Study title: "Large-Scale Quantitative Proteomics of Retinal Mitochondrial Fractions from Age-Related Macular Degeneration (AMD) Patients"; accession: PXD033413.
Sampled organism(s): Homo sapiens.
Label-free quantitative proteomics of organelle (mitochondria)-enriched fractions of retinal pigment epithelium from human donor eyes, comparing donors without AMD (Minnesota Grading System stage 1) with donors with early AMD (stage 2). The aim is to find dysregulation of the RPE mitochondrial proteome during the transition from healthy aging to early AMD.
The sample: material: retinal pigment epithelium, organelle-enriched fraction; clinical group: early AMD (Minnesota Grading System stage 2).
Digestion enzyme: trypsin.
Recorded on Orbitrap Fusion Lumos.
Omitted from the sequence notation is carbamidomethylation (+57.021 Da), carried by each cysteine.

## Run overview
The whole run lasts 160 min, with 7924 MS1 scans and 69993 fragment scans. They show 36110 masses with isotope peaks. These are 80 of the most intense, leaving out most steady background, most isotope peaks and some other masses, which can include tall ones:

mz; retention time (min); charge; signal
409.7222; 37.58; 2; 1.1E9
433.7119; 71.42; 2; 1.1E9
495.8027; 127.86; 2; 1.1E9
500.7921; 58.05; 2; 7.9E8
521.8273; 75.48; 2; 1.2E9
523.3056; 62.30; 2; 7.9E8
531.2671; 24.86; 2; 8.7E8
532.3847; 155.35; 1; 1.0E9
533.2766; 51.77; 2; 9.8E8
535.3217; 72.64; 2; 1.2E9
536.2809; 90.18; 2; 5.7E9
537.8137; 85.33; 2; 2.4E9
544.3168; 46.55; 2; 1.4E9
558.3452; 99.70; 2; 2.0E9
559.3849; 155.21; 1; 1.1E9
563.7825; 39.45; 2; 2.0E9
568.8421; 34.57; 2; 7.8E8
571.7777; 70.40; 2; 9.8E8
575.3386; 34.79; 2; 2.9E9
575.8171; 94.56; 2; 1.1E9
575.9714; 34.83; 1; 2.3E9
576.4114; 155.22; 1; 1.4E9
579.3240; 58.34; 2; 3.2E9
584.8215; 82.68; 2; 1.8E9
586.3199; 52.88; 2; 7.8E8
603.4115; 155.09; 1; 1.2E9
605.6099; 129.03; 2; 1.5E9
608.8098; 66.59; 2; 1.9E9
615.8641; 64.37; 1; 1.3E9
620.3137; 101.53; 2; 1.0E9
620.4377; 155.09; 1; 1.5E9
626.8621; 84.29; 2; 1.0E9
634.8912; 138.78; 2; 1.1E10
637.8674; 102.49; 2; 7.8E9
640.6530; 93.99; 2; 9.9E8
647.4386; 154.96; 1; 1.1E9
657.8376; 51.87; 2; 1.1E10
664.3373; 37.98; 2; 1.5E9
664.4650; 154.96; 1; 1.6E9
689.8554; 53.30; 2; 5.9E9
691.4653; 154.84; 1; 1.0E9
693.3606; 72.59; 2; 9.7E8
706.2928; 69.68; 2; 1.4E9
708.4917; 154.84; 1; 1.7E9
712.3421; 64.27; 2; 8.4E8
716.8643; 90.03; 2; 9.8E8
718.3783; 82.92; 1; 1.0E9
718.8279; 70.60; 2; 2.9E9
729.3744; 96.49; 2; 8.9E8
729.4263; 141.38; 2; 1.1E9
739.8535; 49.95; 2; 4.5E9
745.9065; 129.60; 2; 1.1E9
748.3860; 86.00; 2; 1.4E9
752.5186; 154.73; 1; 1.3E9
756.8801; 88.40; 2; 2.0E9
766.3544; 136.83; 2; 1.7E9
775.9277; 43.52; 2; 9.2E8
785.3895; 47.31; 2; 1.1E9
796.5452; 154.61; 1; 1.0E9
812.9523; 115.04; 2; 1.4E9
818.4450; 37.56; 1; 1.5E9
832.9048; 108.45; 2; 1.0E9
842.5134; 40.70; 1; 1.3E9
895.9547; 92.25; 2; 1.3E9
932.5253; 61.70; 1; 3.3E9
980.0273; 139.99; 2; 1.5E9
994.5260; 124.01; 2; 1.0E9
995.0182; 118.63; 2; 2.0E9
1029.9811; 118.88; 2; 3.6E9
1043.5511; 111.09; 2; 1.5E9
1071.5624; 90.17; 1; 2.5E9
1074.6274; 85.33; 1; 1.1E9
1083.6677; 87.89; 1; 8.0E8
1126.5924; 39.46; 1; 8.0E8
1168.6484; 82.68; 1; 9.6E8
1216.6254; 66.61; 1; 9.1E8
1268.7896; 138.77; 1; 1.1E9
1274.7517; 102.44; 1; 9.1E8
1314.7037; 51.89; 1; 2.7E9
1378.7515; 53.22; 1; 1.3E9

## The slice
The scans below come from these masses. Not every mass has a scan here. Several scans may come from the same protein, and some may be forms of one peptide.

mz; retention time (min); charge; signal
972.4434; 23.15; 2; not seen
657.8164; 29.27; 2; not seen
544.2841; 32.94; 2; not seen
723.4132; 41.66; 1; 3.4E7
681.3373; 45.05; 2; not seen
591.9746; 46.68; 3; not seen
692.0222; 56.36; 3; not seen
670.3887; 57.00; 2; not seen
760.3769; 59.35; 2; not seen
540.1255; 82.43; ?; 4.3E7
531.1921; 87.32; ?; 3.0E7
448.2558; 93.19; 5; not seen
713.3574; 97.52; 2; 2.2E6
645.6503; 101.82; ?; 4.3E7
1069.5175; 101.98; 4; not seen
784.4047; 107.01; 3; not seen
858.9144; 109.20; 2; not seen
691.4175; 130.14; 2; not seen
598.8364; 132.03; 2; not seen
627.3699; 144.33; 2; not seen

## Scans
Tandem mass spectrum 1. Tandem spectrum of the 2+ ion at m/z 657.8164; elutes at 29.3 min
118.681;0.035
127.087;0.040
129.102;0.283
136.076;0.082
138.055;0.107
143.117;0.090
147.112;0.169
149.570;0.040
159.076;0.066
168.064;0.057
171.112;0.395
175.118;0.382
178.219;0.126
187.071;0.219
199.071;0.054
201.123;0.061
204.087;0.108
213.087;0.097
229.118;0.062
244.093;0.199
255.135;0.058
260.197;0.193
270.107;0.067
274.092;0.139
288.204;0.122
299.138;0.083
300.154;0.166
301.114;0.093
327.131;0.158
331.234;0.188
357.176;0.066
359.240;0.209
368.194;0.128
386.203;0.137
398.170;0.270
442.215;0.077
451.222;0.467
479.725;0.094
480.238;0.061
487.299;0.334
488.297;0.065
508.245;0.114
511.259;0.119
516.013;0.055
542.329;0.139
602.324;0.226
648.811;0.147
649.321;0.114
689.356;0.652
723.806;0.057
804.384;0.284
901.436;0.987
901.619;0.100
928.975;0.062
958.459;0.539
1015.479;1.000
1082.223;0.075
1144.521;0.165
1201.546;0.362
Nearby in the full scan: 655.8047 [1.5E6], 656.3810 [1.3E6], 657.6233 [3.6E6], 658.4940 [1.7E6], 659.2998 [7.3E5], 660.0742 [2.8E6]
Marked peaks:
mz,ion
1015.479,y10
901.436,y8
689.356,y6
958.459,y9
451.222,y8^2
171.112,b2
175.118,y1
1201.546,y12
487.299,y4
804.384,y7
602.324,y5
187.071,int GE
359.240,y3
244.093,int DQ
300.154,b3
1144.521,y11
327.131,int GGPD
648.811,precursor-18^2
288.204,y2
508.245,y10^2
213.087,int PD
301.114,int GEGG
143.117,a2
442.215,y8-18^2
270.107,int GPD
159.076,int GE-28
357.176,b4
Top hit: LGEGGPDSDQAIR
Match confidence: high, 99%
Source protein: Protein FAM234A (FAM234A, Q9H0X4)

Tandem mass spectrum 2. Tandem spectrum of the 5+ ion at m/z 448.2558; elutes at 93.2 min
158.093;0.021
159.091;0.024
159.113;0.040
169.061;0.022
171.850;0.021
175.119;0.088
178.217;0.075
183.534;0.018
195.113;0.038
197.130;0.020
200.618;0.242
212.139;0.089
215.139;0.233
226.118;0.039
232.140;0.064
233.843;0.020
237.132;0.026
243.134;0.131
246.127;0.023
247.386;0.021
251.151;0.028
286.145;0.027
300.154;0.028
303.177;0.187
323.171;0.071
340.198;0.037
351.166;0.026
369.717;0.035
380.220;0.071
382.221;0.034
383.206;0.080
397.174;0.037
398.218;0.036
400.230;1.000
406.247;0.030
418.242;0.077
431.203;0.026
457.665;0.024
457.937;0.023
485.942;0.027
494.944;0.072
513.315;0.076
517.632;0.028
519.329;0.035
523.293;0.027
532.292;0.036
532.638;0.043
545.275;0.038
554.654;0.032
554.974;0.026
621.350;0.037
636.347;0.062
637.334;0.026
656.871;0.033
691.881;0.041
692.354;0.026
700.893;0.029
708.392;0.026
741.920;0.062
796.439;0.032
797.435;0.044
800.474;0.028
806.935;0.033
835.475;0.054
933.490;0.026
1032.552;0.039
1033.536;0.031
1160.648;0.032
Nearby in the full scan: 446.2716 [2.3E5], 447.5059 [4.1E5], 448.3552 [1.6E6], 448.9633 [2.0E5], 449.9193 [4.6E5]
Marked peaks:
mz,ion
400.230,y3
200.618,y3^2
303.177,y2
175.119,y1
383.206,y3-17
340.198,int NKP
382.221,y3-18
406.247,b8^2
158.093,y1-17
Top hit: VGTVLGQRFLLPAENNKPQR
Match confidence: low, 60%
Source protein: Mitochondrial mRNA pseudouridine synthase RPUSD3 (RPUSD3, Q6P087), if the peptide is right

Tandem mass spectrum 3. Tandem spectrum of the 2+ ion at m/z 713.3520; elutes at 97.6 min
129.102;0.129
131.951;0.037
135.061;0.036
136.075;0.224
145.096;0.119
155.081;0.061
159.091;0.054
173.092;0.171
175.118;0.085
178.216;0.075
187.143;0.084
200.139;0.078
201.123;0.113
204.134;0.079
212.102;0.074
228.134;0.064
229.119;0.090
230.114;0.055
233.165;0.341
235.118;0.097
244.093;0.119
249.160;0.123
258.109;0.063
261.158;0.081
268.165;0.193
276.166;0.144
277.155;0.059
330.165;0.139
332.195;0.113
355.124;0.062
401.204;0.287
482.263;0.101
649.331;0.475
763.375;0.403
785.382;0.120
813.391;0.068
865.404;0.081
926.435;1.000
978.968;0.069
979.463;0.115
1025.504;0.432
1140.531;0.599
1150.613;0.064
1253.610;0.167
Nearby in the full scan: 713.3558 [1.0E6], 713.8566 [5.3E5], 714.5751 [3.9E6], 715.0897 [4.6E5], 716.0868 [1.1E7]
Marked peaks:
mz,ion
926.435,y7
1140.531,y9
649.331,y5
1025.504,y8
763.375,y6
401.204,b4
136.075,immonium Y
268.165,b3-18
173.092,b2
1253.610,y10
276.166,y2
330.165,int TLD
145.096,a2
201.123,int LD-28
482.263,b5-18
229.119,int LD
175.118,y1
212.102,int NP
155.081,b2-18
Top hit: ATLDVYNPFETR
Match confidence: high, 99%
Source protein: Secretory carrier-associated membrane protein 3 (SCAMP3, O14828)

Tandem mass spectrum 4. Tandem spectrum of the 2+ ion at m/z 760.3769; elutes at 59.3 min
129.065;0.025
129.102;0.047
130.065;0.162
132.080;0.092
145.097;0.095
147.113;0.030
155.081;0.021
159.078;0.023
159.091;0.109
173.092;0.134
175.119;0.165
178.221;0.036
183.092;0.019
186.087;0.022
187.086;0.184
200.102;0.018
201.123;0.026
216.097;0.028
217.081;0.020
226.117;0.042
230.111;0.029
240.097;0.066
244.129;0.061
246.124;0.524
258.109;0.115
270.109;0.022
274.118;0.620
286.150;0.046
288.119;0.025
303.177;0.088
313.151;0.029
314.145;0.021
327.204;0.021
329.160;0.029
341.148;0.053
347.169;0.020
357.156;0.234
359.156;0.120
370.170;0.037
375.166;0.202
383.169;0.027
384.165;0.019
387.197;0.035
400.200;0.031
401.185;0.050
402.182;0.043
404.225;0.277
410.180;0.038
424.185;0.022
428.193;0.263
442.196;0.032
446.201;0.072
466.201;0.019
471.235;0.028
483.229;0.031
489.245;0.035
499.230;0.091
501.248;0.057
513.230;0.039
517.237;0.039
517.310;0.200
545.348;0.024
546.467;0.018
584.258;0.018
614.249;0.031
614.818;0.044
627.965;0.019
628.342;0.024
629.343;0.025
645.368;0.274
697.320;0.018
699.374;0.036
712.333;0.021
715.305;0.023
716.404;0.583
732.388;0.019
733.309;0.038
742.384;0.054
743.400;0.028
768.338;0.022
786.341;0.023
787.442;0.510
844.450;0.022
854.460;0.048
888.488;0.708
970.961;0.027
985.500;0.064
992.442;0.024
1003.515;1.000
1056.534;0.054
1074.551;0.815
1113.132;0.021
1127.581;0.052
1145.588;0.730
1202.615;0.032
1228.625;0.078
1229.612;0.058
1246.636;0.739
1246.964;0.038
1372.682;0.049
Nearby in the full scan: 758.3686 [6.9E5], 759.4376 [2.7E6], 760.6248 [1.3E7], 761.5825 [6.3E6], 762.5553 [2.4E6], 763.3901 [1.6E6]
Marked peaks:
mz,ion
1003.515,y9
1074.551,y10
1246.636,y12
1145.588,y11
888.488,y8
274.118,b2
716.404,y6
246.124,a2
787.442,y7
404.225,y3
645.368,y5
428.193,b4-18
357.156,b3-18
375.166,b3
517.310,y4
175.119,y1
173.092,int TA
359.156,int TAAD
258.109,int AAD
159.091,immonium W
145.097,int TA-28
499.230,b5-18
303.177,y2
1228.625,y12-18
446.201,b4
985.500,y9-18
244.129,int TAA
1229.612,y12-17
1056.534,y10-18
1127.581,y11-18
286.150,y2-17
614.818,y12-18^2
226.117,int TAA-18
517.237,b5
733.309,b7
699.374,y6-17
387.197,y3-17
489.245,a5
230.111,int TQ
288.119,int ADT
628.342,y5-17
715.305,b7-18
786.341,b8-18
270.109,int ADT-18
155.081,int TA-18
217.081,int DT
347.169,a3
200.102,int AQ
Top hit: SWTAADTAAQITQR
Match confidence: high, 99%
Source protein: HLA class I histocompatibility antigen, C alpha chain (HLA-C, P10321) (or a close relative)

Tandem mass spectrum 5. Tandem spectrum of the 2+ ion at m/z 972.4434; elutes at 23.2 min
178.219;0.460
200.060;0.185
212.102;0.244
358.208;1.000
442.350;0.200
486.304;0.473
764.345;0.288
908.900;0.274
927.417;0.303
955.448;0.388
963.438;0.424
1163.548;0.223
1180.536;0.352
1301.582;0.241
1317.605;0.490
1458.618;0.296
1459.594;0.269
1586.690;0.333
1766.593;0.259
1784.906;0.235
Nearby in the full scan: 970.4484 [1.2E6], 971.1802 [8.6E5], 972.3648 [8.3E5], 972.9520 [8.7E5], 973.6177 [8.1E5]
Marked peaks: -
Top hit: no reliable match

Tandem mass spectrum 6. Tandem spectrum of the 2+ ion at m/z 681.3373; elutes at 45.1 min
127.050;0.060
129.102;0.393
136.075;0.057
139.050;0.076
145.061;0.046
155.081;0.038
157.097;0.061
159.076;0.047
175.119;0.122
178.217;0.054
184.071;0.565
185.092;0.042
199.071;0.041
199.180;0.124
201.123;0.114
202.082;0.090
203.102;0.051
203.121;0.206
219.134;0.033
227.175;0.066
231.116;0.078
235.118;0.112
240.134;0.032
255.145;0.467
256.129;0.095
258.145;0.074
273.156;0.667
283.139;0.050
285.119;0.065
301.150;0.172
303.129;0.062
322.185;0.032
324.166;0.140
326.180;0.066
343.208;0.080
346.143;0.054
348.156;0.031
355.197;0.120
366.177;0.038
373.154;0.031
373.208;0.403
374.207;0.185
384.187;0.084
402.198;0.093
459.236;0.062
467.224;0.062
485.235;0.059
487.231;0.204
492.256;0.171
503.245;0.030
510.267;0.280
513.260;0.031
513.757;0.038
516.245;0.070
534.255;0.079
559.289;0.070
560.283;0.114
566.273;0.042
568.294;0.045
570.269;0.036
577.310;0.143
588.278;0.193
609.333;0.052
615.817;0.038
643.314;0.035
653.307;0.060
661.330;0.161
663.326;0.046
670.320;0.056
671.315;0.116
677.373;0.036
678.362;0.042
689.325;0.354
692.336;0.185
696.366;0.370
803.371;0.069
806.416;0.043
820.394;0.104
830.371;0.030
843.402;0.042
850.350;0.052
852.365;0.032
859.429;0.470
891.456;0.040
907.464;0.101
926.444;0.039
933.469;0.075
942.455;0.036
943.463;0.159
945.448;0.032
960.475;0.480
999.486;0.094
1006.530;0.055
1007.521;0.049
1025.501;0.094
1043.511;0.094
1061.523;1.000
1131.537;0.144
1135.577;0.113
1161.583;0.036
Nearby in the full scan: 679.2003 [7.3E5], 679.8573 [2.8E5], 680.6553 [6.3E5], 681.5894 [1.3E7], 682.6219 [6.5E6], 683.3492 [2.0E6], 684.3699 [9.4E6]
Marked peaks:
mz,ion
1061.523,y10
273.156,a4
184.071,b3-18
960.475,y9
859.429,y8
373.208,y4
129.102,int GV-28
696.366,y7
510.267,y5
487.231,int YSVH
301.150,b4
492.256,y5-18
324.166,int SVH
355.197,y4-18
201.123,y2-18
235.118,int HP
256.129,int PGT
1043.511,y10-18
402.198,b5
202.082,b3
384.187,b5-18
258.145,y3-18
157.097,int GV
127.050,b2-18
485.235,b6-18
136.075,immonium Y
609.333,y6
203.102,int TT
283.139,b4-18
159.076,int GT
145.061,b2
678.362,y7-18
185.092,int TT-18
155.081,int PG
219.134,y2
503.245,b6
Top hit: GSGVTTYSVHPGTV
Match confidence: high, 99%
Source protein: Retinol dehydrogenase 11 (RDH11, Q8TC12)

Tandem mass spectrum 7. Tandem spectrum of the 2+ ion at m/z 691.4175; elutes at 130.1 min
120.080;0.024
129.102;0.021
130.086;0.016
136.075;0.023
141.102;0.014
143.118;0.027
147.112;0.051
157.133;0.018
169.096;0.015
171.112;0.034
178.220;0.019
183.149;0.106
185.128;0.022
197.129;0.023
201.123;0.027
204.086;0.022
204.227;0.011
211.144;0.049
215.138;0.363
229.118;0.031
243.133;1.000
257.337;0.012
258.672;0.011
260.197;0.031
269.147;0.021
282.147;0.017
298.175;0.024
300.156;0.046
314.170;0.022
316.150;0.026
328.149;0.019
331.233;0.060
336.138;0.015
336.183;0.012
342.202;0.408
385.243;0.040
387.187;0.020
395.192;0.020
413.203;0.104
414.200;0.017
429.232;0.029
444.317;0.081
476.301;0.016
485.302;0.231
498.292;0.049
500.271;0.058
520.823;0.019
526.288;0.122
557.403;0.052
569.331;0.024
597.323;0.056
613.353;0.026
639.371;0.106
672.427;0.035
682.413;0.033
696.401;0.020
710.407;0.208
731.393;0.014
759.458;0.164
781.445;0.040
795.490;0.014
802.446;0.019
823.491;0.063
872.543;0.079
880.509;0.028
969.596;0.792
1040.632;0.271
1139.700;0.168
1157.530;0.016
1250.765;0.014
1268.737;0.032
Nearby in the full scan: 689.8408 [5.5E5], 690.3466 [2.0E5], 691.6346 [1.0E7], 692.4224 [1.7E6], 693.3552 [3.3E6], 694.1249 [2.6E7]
Marked peaks:
mz,ion
243.133,b2
969.596,y9
342.202,b3
215.138,a2
1040.632,y10
485.302,y9^2
710.407,b7
1139.700,y11
759.458,y7
526.288,int PISDI
639.371,int PISDII
183.149,int PI-28
413.203,int PISD
444.317,y4
872.543,y8
331.233,y3
557.403,y5
147.112,y1
211.144,int PI
300.156,int EVA
672.427,y6
171.112,int VA
682.413,precursor-18^2
1268.737,y12
229.118,int EV
260.197,y2
429.232,int ISDI
143.118,int VA-28
201.123,int IS
316.150,int ISD
298.175,int PIS
185.128,int IA
129.102,y1-18
520.823,y10^2
157.133,int IA-28
282.147,int EVA-18
476.301,y9-18^2
130.086,y1-17
169.096,int AP
141.102,int AP-28
Top hit: LEVAPISDIIAIK
Match confidence: high, 99%
Source protein: Electron transfer flavoprotein subunit alpha, mitochondrial (ETFA, P13804)

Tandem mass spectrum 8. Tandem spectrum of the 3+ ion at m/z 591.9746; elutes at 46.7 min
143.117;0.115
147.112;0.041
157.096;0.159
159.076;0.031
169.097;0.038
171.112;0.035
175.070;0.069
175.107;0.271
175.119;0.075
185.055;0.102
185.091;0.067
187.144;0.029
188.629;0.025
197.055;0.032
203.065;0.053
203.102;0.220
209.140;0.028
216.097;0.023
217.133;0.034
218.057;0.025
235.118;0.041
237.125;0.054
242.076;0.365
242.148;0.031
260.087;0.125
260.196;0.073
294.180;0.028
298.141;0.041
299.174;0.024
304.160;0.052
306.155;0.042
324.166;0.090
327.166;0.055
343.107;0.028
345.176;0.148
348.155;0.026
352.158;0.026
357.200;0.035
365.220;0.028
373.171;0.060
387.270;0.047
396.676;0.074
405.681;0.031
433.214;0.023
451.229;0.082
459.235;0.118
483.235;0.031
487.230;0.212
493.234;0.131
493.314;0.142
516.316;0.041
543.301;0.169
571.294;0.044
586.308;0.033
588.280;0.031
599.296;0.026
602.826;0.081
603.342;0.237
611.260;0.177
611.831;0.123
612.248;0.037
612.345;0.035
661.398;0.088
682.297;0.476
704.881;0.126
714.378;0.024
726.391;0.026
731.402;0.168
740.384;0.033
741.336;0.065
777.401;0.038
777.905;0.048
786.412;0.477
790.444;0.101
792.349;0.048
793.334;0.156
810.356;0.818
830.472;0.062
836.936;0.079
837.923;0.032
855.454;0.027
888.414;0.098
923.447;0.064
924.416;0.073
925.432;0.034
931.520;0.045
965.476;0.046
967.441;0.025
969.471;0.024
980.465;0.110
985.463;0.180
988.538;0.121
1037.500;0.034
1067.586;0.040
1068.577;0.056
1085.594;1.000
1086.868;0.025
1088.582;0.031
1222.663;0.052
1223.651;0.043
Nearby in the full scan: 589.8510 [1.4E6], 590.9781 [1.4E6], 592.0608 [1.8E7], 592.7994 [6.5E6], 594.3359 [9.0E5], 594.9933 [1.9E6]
Marked peaks:
mz,ion
1085.594,y10
786.412,y14^2
175.107,a2
603.342,y5
203.102,b2
487.230,int YSVH
543.301,y10^2
731.402,y6
704.881,y13^2
611.831,y11^2
988.538,y9
324.166,int SVH
602.826,y11-18^2
836.936,y15^2
175.119,y1
185.091,b2-18
830.472,y7
1068.577,y10-17
1222.663,y11
777.905,y14-17^2
387.270,y3
931.520,y8
306.155,int SVH-18
516.316,y4
1067.586,y10-18
777.401,y14-18^2
357.200,y6-18^2
348.155,b3-18
714.378,y6-17
Top hit: TTYSVHPGTVQSELVR
Match confidence: high, 99%
Source protein: Retinol dehydrogenase 11 (RDH11, Q8TC12)

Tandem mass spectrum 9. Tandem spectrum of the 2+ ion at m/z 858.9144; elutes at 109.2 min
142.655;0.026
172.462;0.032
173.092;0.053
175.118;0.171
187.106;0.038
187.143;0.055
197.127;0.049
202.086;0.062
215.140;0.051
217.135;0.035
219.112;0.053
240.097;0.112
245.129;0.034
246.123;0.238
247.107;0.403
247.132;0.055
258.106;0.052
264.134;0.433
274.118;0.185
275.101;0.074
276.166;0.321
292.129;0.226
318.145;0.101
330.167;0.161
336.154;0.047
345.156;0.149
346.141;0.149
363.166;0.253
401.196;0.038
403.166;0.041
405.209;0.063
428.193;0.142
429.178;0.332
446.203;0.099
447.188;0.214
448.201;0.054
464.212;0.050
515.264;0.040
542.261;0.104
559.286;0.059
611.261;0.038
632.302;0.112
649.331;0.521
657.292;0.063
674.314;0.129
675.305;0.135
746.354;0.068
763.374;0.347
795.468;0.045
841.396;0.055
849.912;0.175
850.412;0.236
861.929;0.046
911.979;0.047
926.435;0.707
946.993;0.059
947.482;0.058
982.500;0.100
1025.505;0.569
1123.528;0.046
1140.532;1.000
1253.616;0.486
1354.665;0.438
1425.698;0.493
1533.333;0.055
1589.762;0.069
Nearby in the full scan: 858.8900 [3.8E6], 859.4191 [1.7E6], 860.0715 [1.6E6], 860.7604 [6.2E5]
Against scan 3, this peptide measures about 291.12 Da heavier. The peaks in common include that scan's y1, y2, y5, y6, y7, y8, y9 and y10. Shifted by that mass: scan 3's b2 to 464.212 (b4 here).
Marked peaks:
mz,ion
1140.532,y9
926.435,y7
1025.505,y8
649.331,y5
1425.698,y12
1253.616,y10
1354.665,y11
264.134,a2
763.374,y6
276.166,y2
363.166,b3
850.412,precursor-18^2 iso1
292.129,b2
447.188,b4-17
274.118,b2-18
849.912,precursor-18^2
175.118,y1
330.167,int TLD
346.141,b3-17
345.156,b3-18
675.305,b6-17
674.314,b6-18
632.302,y5-17
318.145,int YAT-18
446.203,b4-18
275.101,b2-17
746.354,y6-17
405.209,y3
559.286,b5-18
187.143,int TL-28
173.092,int AT
215.140,int TL
464.212,b4
197.127,int TL-18
336.154,int YAT
217.135,int PF-28
245.129,int PF
Top hit: QYATLDVYNPFETR
Match confidence: high, 99%
Source protein: Secretory carrier-associated membrane protein 3 (SCAMP3, O14828)

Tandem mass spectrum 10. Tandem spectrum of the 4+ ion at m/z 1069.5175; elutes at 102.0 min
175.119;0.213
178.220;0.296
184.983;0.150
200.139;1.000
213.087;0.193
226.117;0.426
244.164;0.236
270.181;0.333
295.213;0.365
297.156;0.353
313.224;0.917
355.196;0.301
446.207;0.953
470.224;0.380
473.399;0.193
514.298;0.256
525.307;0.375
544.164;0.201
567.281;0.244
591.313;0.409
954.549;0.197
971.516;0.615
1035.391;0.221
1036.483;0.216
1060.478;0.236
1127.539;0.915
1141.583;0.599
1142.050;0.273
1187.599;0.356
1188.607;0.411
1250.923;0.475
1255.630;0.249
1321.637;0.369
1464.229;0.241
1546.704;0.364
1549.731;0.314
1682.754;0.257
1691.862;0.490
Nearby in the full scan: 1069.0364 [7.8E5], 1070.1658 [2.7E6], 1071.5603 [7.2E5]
Marked peaks:
mz,ion
200.139,b2
313.224,b3
1127.539,y10
1250.923,y34^3
226.117,int PAG
470.224,y4-18
525.307,b5
1321.637,y36^3
295.213,b3-18
297.156,int PAQ
355.196,b7^2
1255.630,y11
567.281,int PDPSAV
244.164,y2
Top hit: AKIPDPSAVKPEDWDESEPAQIEDSSVVKPAGWLDDEPK
Match confidence: low, 60%
Source protein: Calmegin (CLGN, O14967), if the peptide is right

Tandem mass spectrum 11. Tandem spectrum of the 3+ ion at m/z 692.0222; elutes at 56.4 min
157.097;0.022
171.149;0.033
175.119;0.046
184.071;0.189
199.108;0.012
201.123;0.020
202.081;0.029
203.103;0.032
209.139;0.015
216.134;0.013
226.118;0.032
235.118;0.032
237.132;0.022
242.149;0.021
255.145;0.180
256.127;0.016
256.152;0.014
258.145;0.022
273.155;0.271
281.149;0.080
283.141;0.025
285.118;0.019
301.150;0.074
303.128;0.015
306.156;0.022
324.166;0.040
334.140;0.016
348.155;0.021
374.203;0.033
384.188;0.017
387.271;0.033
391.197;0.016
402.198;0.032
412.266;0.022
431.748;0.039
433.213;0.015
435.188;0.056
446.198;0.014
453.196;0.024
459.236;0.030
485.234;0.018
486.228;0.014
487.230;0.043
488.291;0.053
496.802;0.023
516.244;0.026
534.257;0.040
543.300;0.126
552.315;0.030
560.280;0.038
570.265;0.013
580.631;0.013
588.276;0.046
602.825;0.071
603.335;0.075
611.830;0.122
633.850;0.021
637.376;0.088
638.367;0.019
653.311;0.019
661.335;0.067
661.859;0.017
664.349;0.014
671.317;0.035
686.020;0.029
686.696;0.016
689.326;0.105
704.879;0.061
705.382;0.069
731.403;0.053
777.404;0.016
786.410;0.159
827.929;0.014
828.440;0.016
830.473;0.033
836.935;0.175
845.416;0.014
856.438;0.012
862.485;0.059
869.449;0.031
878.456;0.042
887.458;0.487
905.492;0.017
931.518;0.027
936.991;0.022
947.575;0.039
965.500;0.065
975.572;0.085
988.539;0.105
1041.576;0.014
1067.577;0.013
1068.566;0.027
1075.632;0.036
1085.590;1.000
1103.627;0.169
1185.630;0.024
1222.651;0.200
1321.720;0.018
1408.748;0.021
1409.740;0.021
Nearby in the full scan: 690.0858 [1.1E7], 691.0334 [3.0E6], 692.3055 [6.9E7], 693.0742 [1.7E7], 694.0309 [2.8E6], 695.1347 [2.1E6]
Against scan 8, the neutral mass is about 300.14 Da heavier. Recurring here: that scan's y9, y10, y10^2, y11, y11^2, y13^2, y14^2 and y15^2.
Marked peaks:
mz,ion
1085.590,y10
887.458,y16^2
273.155,a4
1222.651,y11
184.071,b3-18
836.935,y15^2
786.410,y14^2
543.300,y10^2
611.830,y11^2
988.539,y9
301.150,b4
602.825,y11-18^2
705.382,y13^2 iso1
965.500,y18^2
704.879,y13^2
731.403,y6
175.119,y1
487.230,int YSVH
878.456,y16-18^2
324.166,int SVH
374.203,a5
387.271,y3
830.473,y7
235.118,int HP
402.198,b5
203.103,int TT
202.081,b3
686.020,precursor-18^3
931.518,y8
1068.566,y10-17
283.141,b4-18
453.196,int TTYS
936.991,y17^2
237.132,int VH
258.145,int GVT
306.156,int SVH-18
157.097,int GV
1409.740,y13 iso1
1408.748,y13
201.123,int VT
1321.720,y12
485.234,b6-18
384.188,b5-18
256.127,int PGT
777.404,y14-18^2
209.139,int VH-28
827.929,y15-18^2
486.228,b10-18^2
1067.577,y10-18
Top hit: GSGVTTYSVHPGTVQSELVR
Match confidence: high, 99%
Source protein: Retinol dehydrogenase 11 (RDH11, Q8TC12)

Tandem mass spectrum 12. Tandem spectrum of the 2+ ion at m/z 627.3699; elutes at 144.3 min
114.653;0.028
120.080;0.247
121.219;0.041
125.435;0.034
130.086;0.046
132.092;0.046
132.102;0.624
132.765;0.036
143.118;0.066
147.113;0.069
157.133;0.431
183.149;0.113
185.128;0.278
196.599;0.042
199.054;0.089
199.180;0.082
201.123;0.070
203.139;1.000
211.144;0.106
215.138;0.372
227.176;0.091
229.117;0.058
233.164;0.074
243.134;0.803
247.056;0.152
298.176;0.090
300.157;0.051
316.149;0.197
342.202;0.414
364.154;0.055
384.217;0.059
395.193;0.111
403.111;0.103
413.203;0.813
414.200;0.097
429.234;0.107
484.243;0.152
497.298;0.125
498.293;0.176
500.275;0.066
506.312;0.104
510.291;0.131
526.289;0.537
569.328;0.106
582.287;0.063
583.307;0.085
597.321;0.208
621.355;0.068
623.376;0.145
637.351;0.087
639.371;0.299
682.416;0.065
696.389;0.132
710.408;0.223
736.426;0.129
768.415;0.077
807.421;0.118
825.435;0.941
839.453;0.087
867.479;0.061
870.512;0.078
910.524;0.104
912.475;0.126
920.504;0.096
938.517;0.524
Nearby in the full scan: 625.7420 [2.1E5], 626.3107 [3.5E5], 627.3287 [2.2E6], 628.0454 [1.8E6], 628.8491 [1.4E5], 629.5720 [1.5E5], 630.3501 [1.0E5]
Relative to scan 7, the neutral mass is about 128.10 Da lighter. The peaks in common include scan 7's b2, b3 and b7. Moved by the same mass: scan 7's y2 to 132.102 (y1 here), y3 to 203.139 (y2 here).
Marked peaks:
mz,ion
203.139,y2
825.435,b8
413.203,int PISD
243.134,b2
132.102,y1
526.289,int PISDI
938.517,b9
342.202,b3
215.138,a2
639.371,int PISDII
185.128,y2-18
710.408,b7
316.149,int ISD
623.376,b6
510.291,b5
807.421,b8-18
183.149,int PI-28
429.234,int ISDI
211.144,int PI
910.524,a9
920.504,b9-18
227.176,int II
298.176,int PIS
199.180,int II-28
201.123,int IS
682.416,a7
229.117,int EV
300.157,int EVA
Top hit: LEVAPISDIIAI
Match confidence: high, 99%
Source protein: Electron transfer flavoprotein subunit alpha, mitochondrial (ETFA, P13804)

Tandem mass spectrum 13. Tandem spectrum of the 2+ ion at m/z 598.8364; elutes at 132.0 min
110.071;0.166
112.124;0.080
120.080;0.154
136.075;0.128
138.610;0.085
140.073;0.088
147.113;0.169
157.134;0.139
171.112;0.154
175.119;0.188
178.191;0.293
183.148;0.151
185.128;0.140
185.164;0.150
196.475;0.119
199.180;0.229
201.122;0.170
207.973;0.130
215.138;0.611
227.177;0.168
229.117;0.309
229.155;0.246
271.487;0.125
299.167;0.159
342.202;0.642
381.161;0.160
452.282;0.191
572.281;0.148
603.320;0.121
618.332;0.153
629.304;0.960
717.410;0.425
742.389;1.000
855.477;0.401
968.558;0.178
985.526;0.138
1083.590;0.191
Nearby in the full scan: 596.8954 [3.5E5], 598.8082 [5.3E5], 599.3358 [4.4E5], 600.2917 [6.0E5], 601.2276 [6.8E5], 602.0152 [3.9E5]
Marked peaks:
mz,ion
742.389,y6
629.304,y5
342.202,b3
855.477,y7
229.117,b2
199.180,int LL-28
1083.590,y9
175.119,y1
968.558,y8
201.122,a2
227.177,int LL
120.080,immonium F
171.112,int LG
572.281,y4
136.075,immonium Y
Top hit: LDLLLGFYSR
Match confidence: high, 99%
Source protein: Potassium voltage-gated channel subfamily KQT member 4 (KCNQ4, P56696)

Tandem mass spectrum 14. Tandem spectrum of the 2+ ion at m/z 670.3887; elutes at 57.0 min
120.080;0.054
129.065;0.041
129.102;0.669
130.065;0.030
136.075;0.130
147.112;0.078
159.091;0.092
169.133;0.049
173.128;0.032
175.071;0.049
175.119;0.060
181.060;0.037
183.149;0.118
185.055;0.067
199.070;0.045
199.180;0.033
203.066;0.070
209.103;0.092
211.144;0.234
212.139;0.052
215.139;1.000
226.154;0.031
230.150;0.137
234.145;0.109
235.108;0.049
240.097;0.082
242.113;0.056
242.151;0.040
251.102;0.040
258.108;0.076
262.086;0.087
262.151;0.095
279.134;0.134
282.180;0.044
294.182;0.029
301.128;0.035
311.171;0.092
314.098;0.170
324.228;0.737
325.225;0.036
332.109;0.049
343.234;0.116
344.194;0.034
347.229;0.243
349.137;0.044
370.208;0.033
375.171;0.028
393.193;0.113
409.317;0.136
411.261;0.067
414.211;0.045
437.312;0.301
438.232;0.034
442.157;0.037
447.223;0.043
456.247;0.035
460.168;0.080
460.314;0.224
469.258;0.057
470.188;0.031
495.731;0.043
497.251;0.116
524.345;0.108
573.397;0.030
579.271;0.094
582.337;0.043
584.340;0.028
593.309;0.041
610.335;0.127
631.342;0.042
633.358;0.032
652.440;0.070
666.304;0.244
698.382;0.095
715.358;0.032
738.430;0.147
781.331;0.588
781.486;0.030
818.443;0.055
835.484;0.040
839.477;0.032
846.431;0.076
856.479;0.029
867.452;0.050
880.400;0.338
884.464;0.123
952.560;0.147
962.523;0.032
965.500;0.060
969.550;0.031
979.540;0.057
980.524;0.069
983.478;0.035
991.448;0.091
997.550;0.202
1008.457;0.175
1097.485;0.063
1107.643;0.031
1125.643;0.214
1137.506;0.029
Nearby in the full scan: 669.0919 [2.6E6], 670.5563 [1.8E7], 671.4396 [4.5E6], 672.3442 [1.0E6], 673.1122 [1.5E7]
Marked peaks:
mz,ion
215.139,y2
1125.643,b10
997.550,b9
738.430,int PVNWLK
952.560,y8
610.335,int PVNWL
884.464,b8
497.251,int PVNW
343.234,y3
698.382,b7
311.171,int PVN
159.091,immonium W
980.524,b9-17
979.540,b9-18
242.113,b3-18
414.211,int NWL
325.225,y3-18
370.208,b4-18
969.550,a9
584.340,b6
Top hit: GTTKPVNWLKPV
Match confidence: high, 99%
Source protein: Cell cycle control protein 50A (TMEM30A, Q9NV96)

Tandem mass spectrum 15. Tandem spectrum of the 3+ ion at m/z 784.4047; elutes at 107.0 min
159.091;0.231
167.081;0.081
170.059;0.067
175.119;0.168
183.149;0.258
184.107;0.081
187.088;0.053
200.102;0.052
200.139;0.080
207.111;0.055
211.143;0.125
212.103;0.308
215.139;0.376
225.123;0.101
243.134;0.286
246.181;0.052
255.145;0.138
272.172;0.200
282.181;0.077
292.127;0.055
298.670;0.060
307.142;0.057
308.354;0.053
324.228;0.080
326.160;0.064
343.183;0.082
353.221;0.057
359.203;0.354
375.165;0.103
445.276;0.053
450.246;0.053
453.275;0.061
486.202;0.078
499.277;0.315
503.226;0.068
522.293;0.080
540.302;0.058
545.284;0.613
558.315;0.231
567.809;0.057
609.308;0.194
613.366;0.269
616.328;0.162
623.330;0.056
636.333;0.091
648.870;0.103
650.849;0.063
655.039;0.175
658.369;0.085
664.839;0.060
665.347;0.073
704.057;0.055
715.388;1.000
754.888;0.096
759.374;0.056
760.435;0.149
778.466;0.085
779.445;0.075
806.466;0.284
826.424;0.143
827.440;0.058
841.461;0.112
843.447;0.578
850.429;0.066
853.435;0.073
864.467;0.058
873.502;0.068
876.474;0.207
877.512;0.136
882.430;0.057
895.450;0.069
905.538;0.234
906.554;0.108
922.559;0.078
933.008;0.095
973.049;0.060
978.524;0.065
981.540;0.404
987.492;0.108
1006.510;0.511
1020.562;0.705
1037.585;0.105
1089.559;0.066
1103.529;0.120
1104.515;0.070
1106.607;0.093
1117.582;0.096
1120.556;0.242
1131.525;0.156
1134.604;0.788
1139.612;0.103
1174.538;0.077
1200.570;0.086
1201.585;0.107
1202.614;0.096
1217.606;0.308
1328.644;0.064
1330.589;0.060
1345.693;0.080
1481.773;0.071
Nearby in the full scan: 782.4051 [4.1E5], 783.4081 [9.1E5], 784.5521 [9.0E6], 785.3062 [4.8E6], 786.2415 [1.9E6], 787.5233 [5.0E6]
Marked peaks:
mz,ion
715.388,y6
1134.604,b10
1020.562,b9
545.284,y4
843.447,y7
1006.510,y8
359.203,y3
499.277,b4
212.103,int NP
1217.606,y10
806.466,b7
183.149,int PL-28
1120.556,y9
905.538,b8
159.091,immonium W
272.172,y2
609.308,y10^2
175.119,y1
616.328,b11^2
826.424,y7-17
255.145,y2-17
211.143,int PL
1103.529,y9-17
375.165,int PNY
754.888,b13^2
1117.582,b10-17
1106.607,a10
636.333,int PPLVDN
1200.570,y10-17
658.369,y5
184.107,int NP-28
1345.693,b12
522.293,int PPLVD
665.347,b12-17^2 iso1
895.450,b16-17^2
503.226,int PNYQ
1089.559,y18-17^2
453.275,b8^2
664.839,b12-17^2
298.670,b5^2
567.809,b10^2
292.127,int YQ
Top hit: GVWRPPLVDNPNYQGIWSPR
Match confidence: high, 99%
Source protein: Calmegin (CLGN, O14967)

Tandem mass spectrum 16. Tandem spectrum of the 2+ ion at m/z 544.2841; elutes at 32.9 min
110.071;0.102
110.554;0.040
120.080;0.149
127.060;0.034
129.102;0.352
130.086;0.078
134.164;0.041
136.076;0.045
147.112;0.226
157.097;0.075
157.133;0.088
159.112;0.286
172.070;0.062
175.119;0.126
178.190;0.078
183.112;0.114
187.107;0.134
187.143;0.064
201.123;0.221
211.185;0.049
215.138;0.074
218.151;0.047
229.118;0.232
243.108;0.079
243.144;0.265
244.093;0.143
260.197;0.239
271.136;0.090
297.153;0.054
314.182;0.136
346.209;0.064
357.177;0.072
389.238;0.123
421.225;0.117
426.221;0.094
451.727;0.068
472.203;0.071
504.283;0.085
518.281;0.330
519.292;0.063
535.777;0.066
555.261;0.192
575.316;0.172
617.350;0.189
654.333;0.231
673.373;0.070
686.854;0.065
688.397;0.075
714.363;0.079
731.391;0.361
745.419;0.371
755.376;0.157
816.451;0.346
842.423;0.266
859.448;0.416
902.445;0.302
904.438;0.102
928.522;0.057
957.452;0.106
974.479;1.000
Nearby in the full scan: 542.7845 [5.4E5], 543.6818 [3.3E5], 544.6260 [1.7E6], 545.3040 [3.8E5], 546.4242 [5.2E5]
Marked peaks:
mz,ion
974.479,y8
859.448,y7
731.391,y6
129.102,y1-18
518.281,y4
842.423,y7-17
260.197,y2
229.118,b2
147.112,y1
201.123,a2
617.350,y5
244.093,int DQ
389.238,y3
421.225,y7-18^2
957.452,y8-17
243.108,int QN
714.363,y6-17
130.086,y1-17
357.177,b3
472.203,int NVEE
535.777,precursor-17^2
Top hit: IDQNVEELK
Match confidence: high, 99%
Source protein: Apolipoprotein A-IV (APOA4, P06727)

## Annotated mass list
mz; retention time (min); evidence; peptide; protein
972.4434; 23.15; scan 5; unlabelled; -
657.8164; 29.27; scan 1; LGEGGPDSDQAIR; FAM234A
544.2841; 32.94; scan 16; IDQNVEELK; APOA4
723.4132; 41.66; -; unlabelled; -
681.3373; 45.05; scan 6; GSGVTTYSVHPGTV; RDH11
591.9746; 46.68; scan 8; TTYSVHPGTVQSELVR; RDH11
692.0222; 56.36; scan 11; GSGVTTYSVHPGTVQSELVR; RDH11
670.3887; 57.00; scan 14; GTTKPVNWLKPV; TMEM30A
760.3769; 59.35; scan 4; SWTAADTAAQITQR; HLA-C (or a close relative)
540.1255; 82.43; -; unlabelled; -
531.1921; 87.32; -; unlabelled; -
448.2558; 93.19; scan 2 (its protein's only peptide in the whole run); VGTVLGQRFLLPAENNKPQR (uncertain); RPUSD3, if the peptide is right (rests on one peptide)
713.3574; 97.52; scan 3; ATLDVYNPFETR; SCAMP3
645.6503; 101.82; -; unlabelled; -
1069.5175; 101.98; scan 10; AKIPDPSAVKPEDWDESEPAQIEDSSVVKPAGWLDDEPK (uncertain); CLGN, if the peptide is right
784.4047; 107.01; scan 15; GVWRPPLVDNPNYQGIWSPR; CLGN
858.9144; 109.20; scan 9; QYATLDVYNPFETR; SCAMP3
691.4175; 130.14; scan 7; LEVAPISDIIAIK; ETFA
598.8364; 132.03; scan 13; LDLLLGFYSR; KCNQ4
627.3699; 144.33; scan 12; LEVAPISDIIAI; ETFA

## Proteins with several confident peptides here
- Scans 3 and 9: 2 peptides of Secretory carrier-associated membrane protein 3 (SCAMP3, O14828). These scans cover residues 34-47 of its 347 residues.
- Scans 6, 8 and 11: 3 peptides of Retinol dehydrogenase 11 (RDH11, Q8TC12). These scans cover residues 222-241 of its 318 residues.
- Scans 7 and 12: 2 peptides of Electron transfer flavoprotein subunit alpha, mitochondrial (ETFA, P13804). These scans cover residues 127-139 of its 333 residues.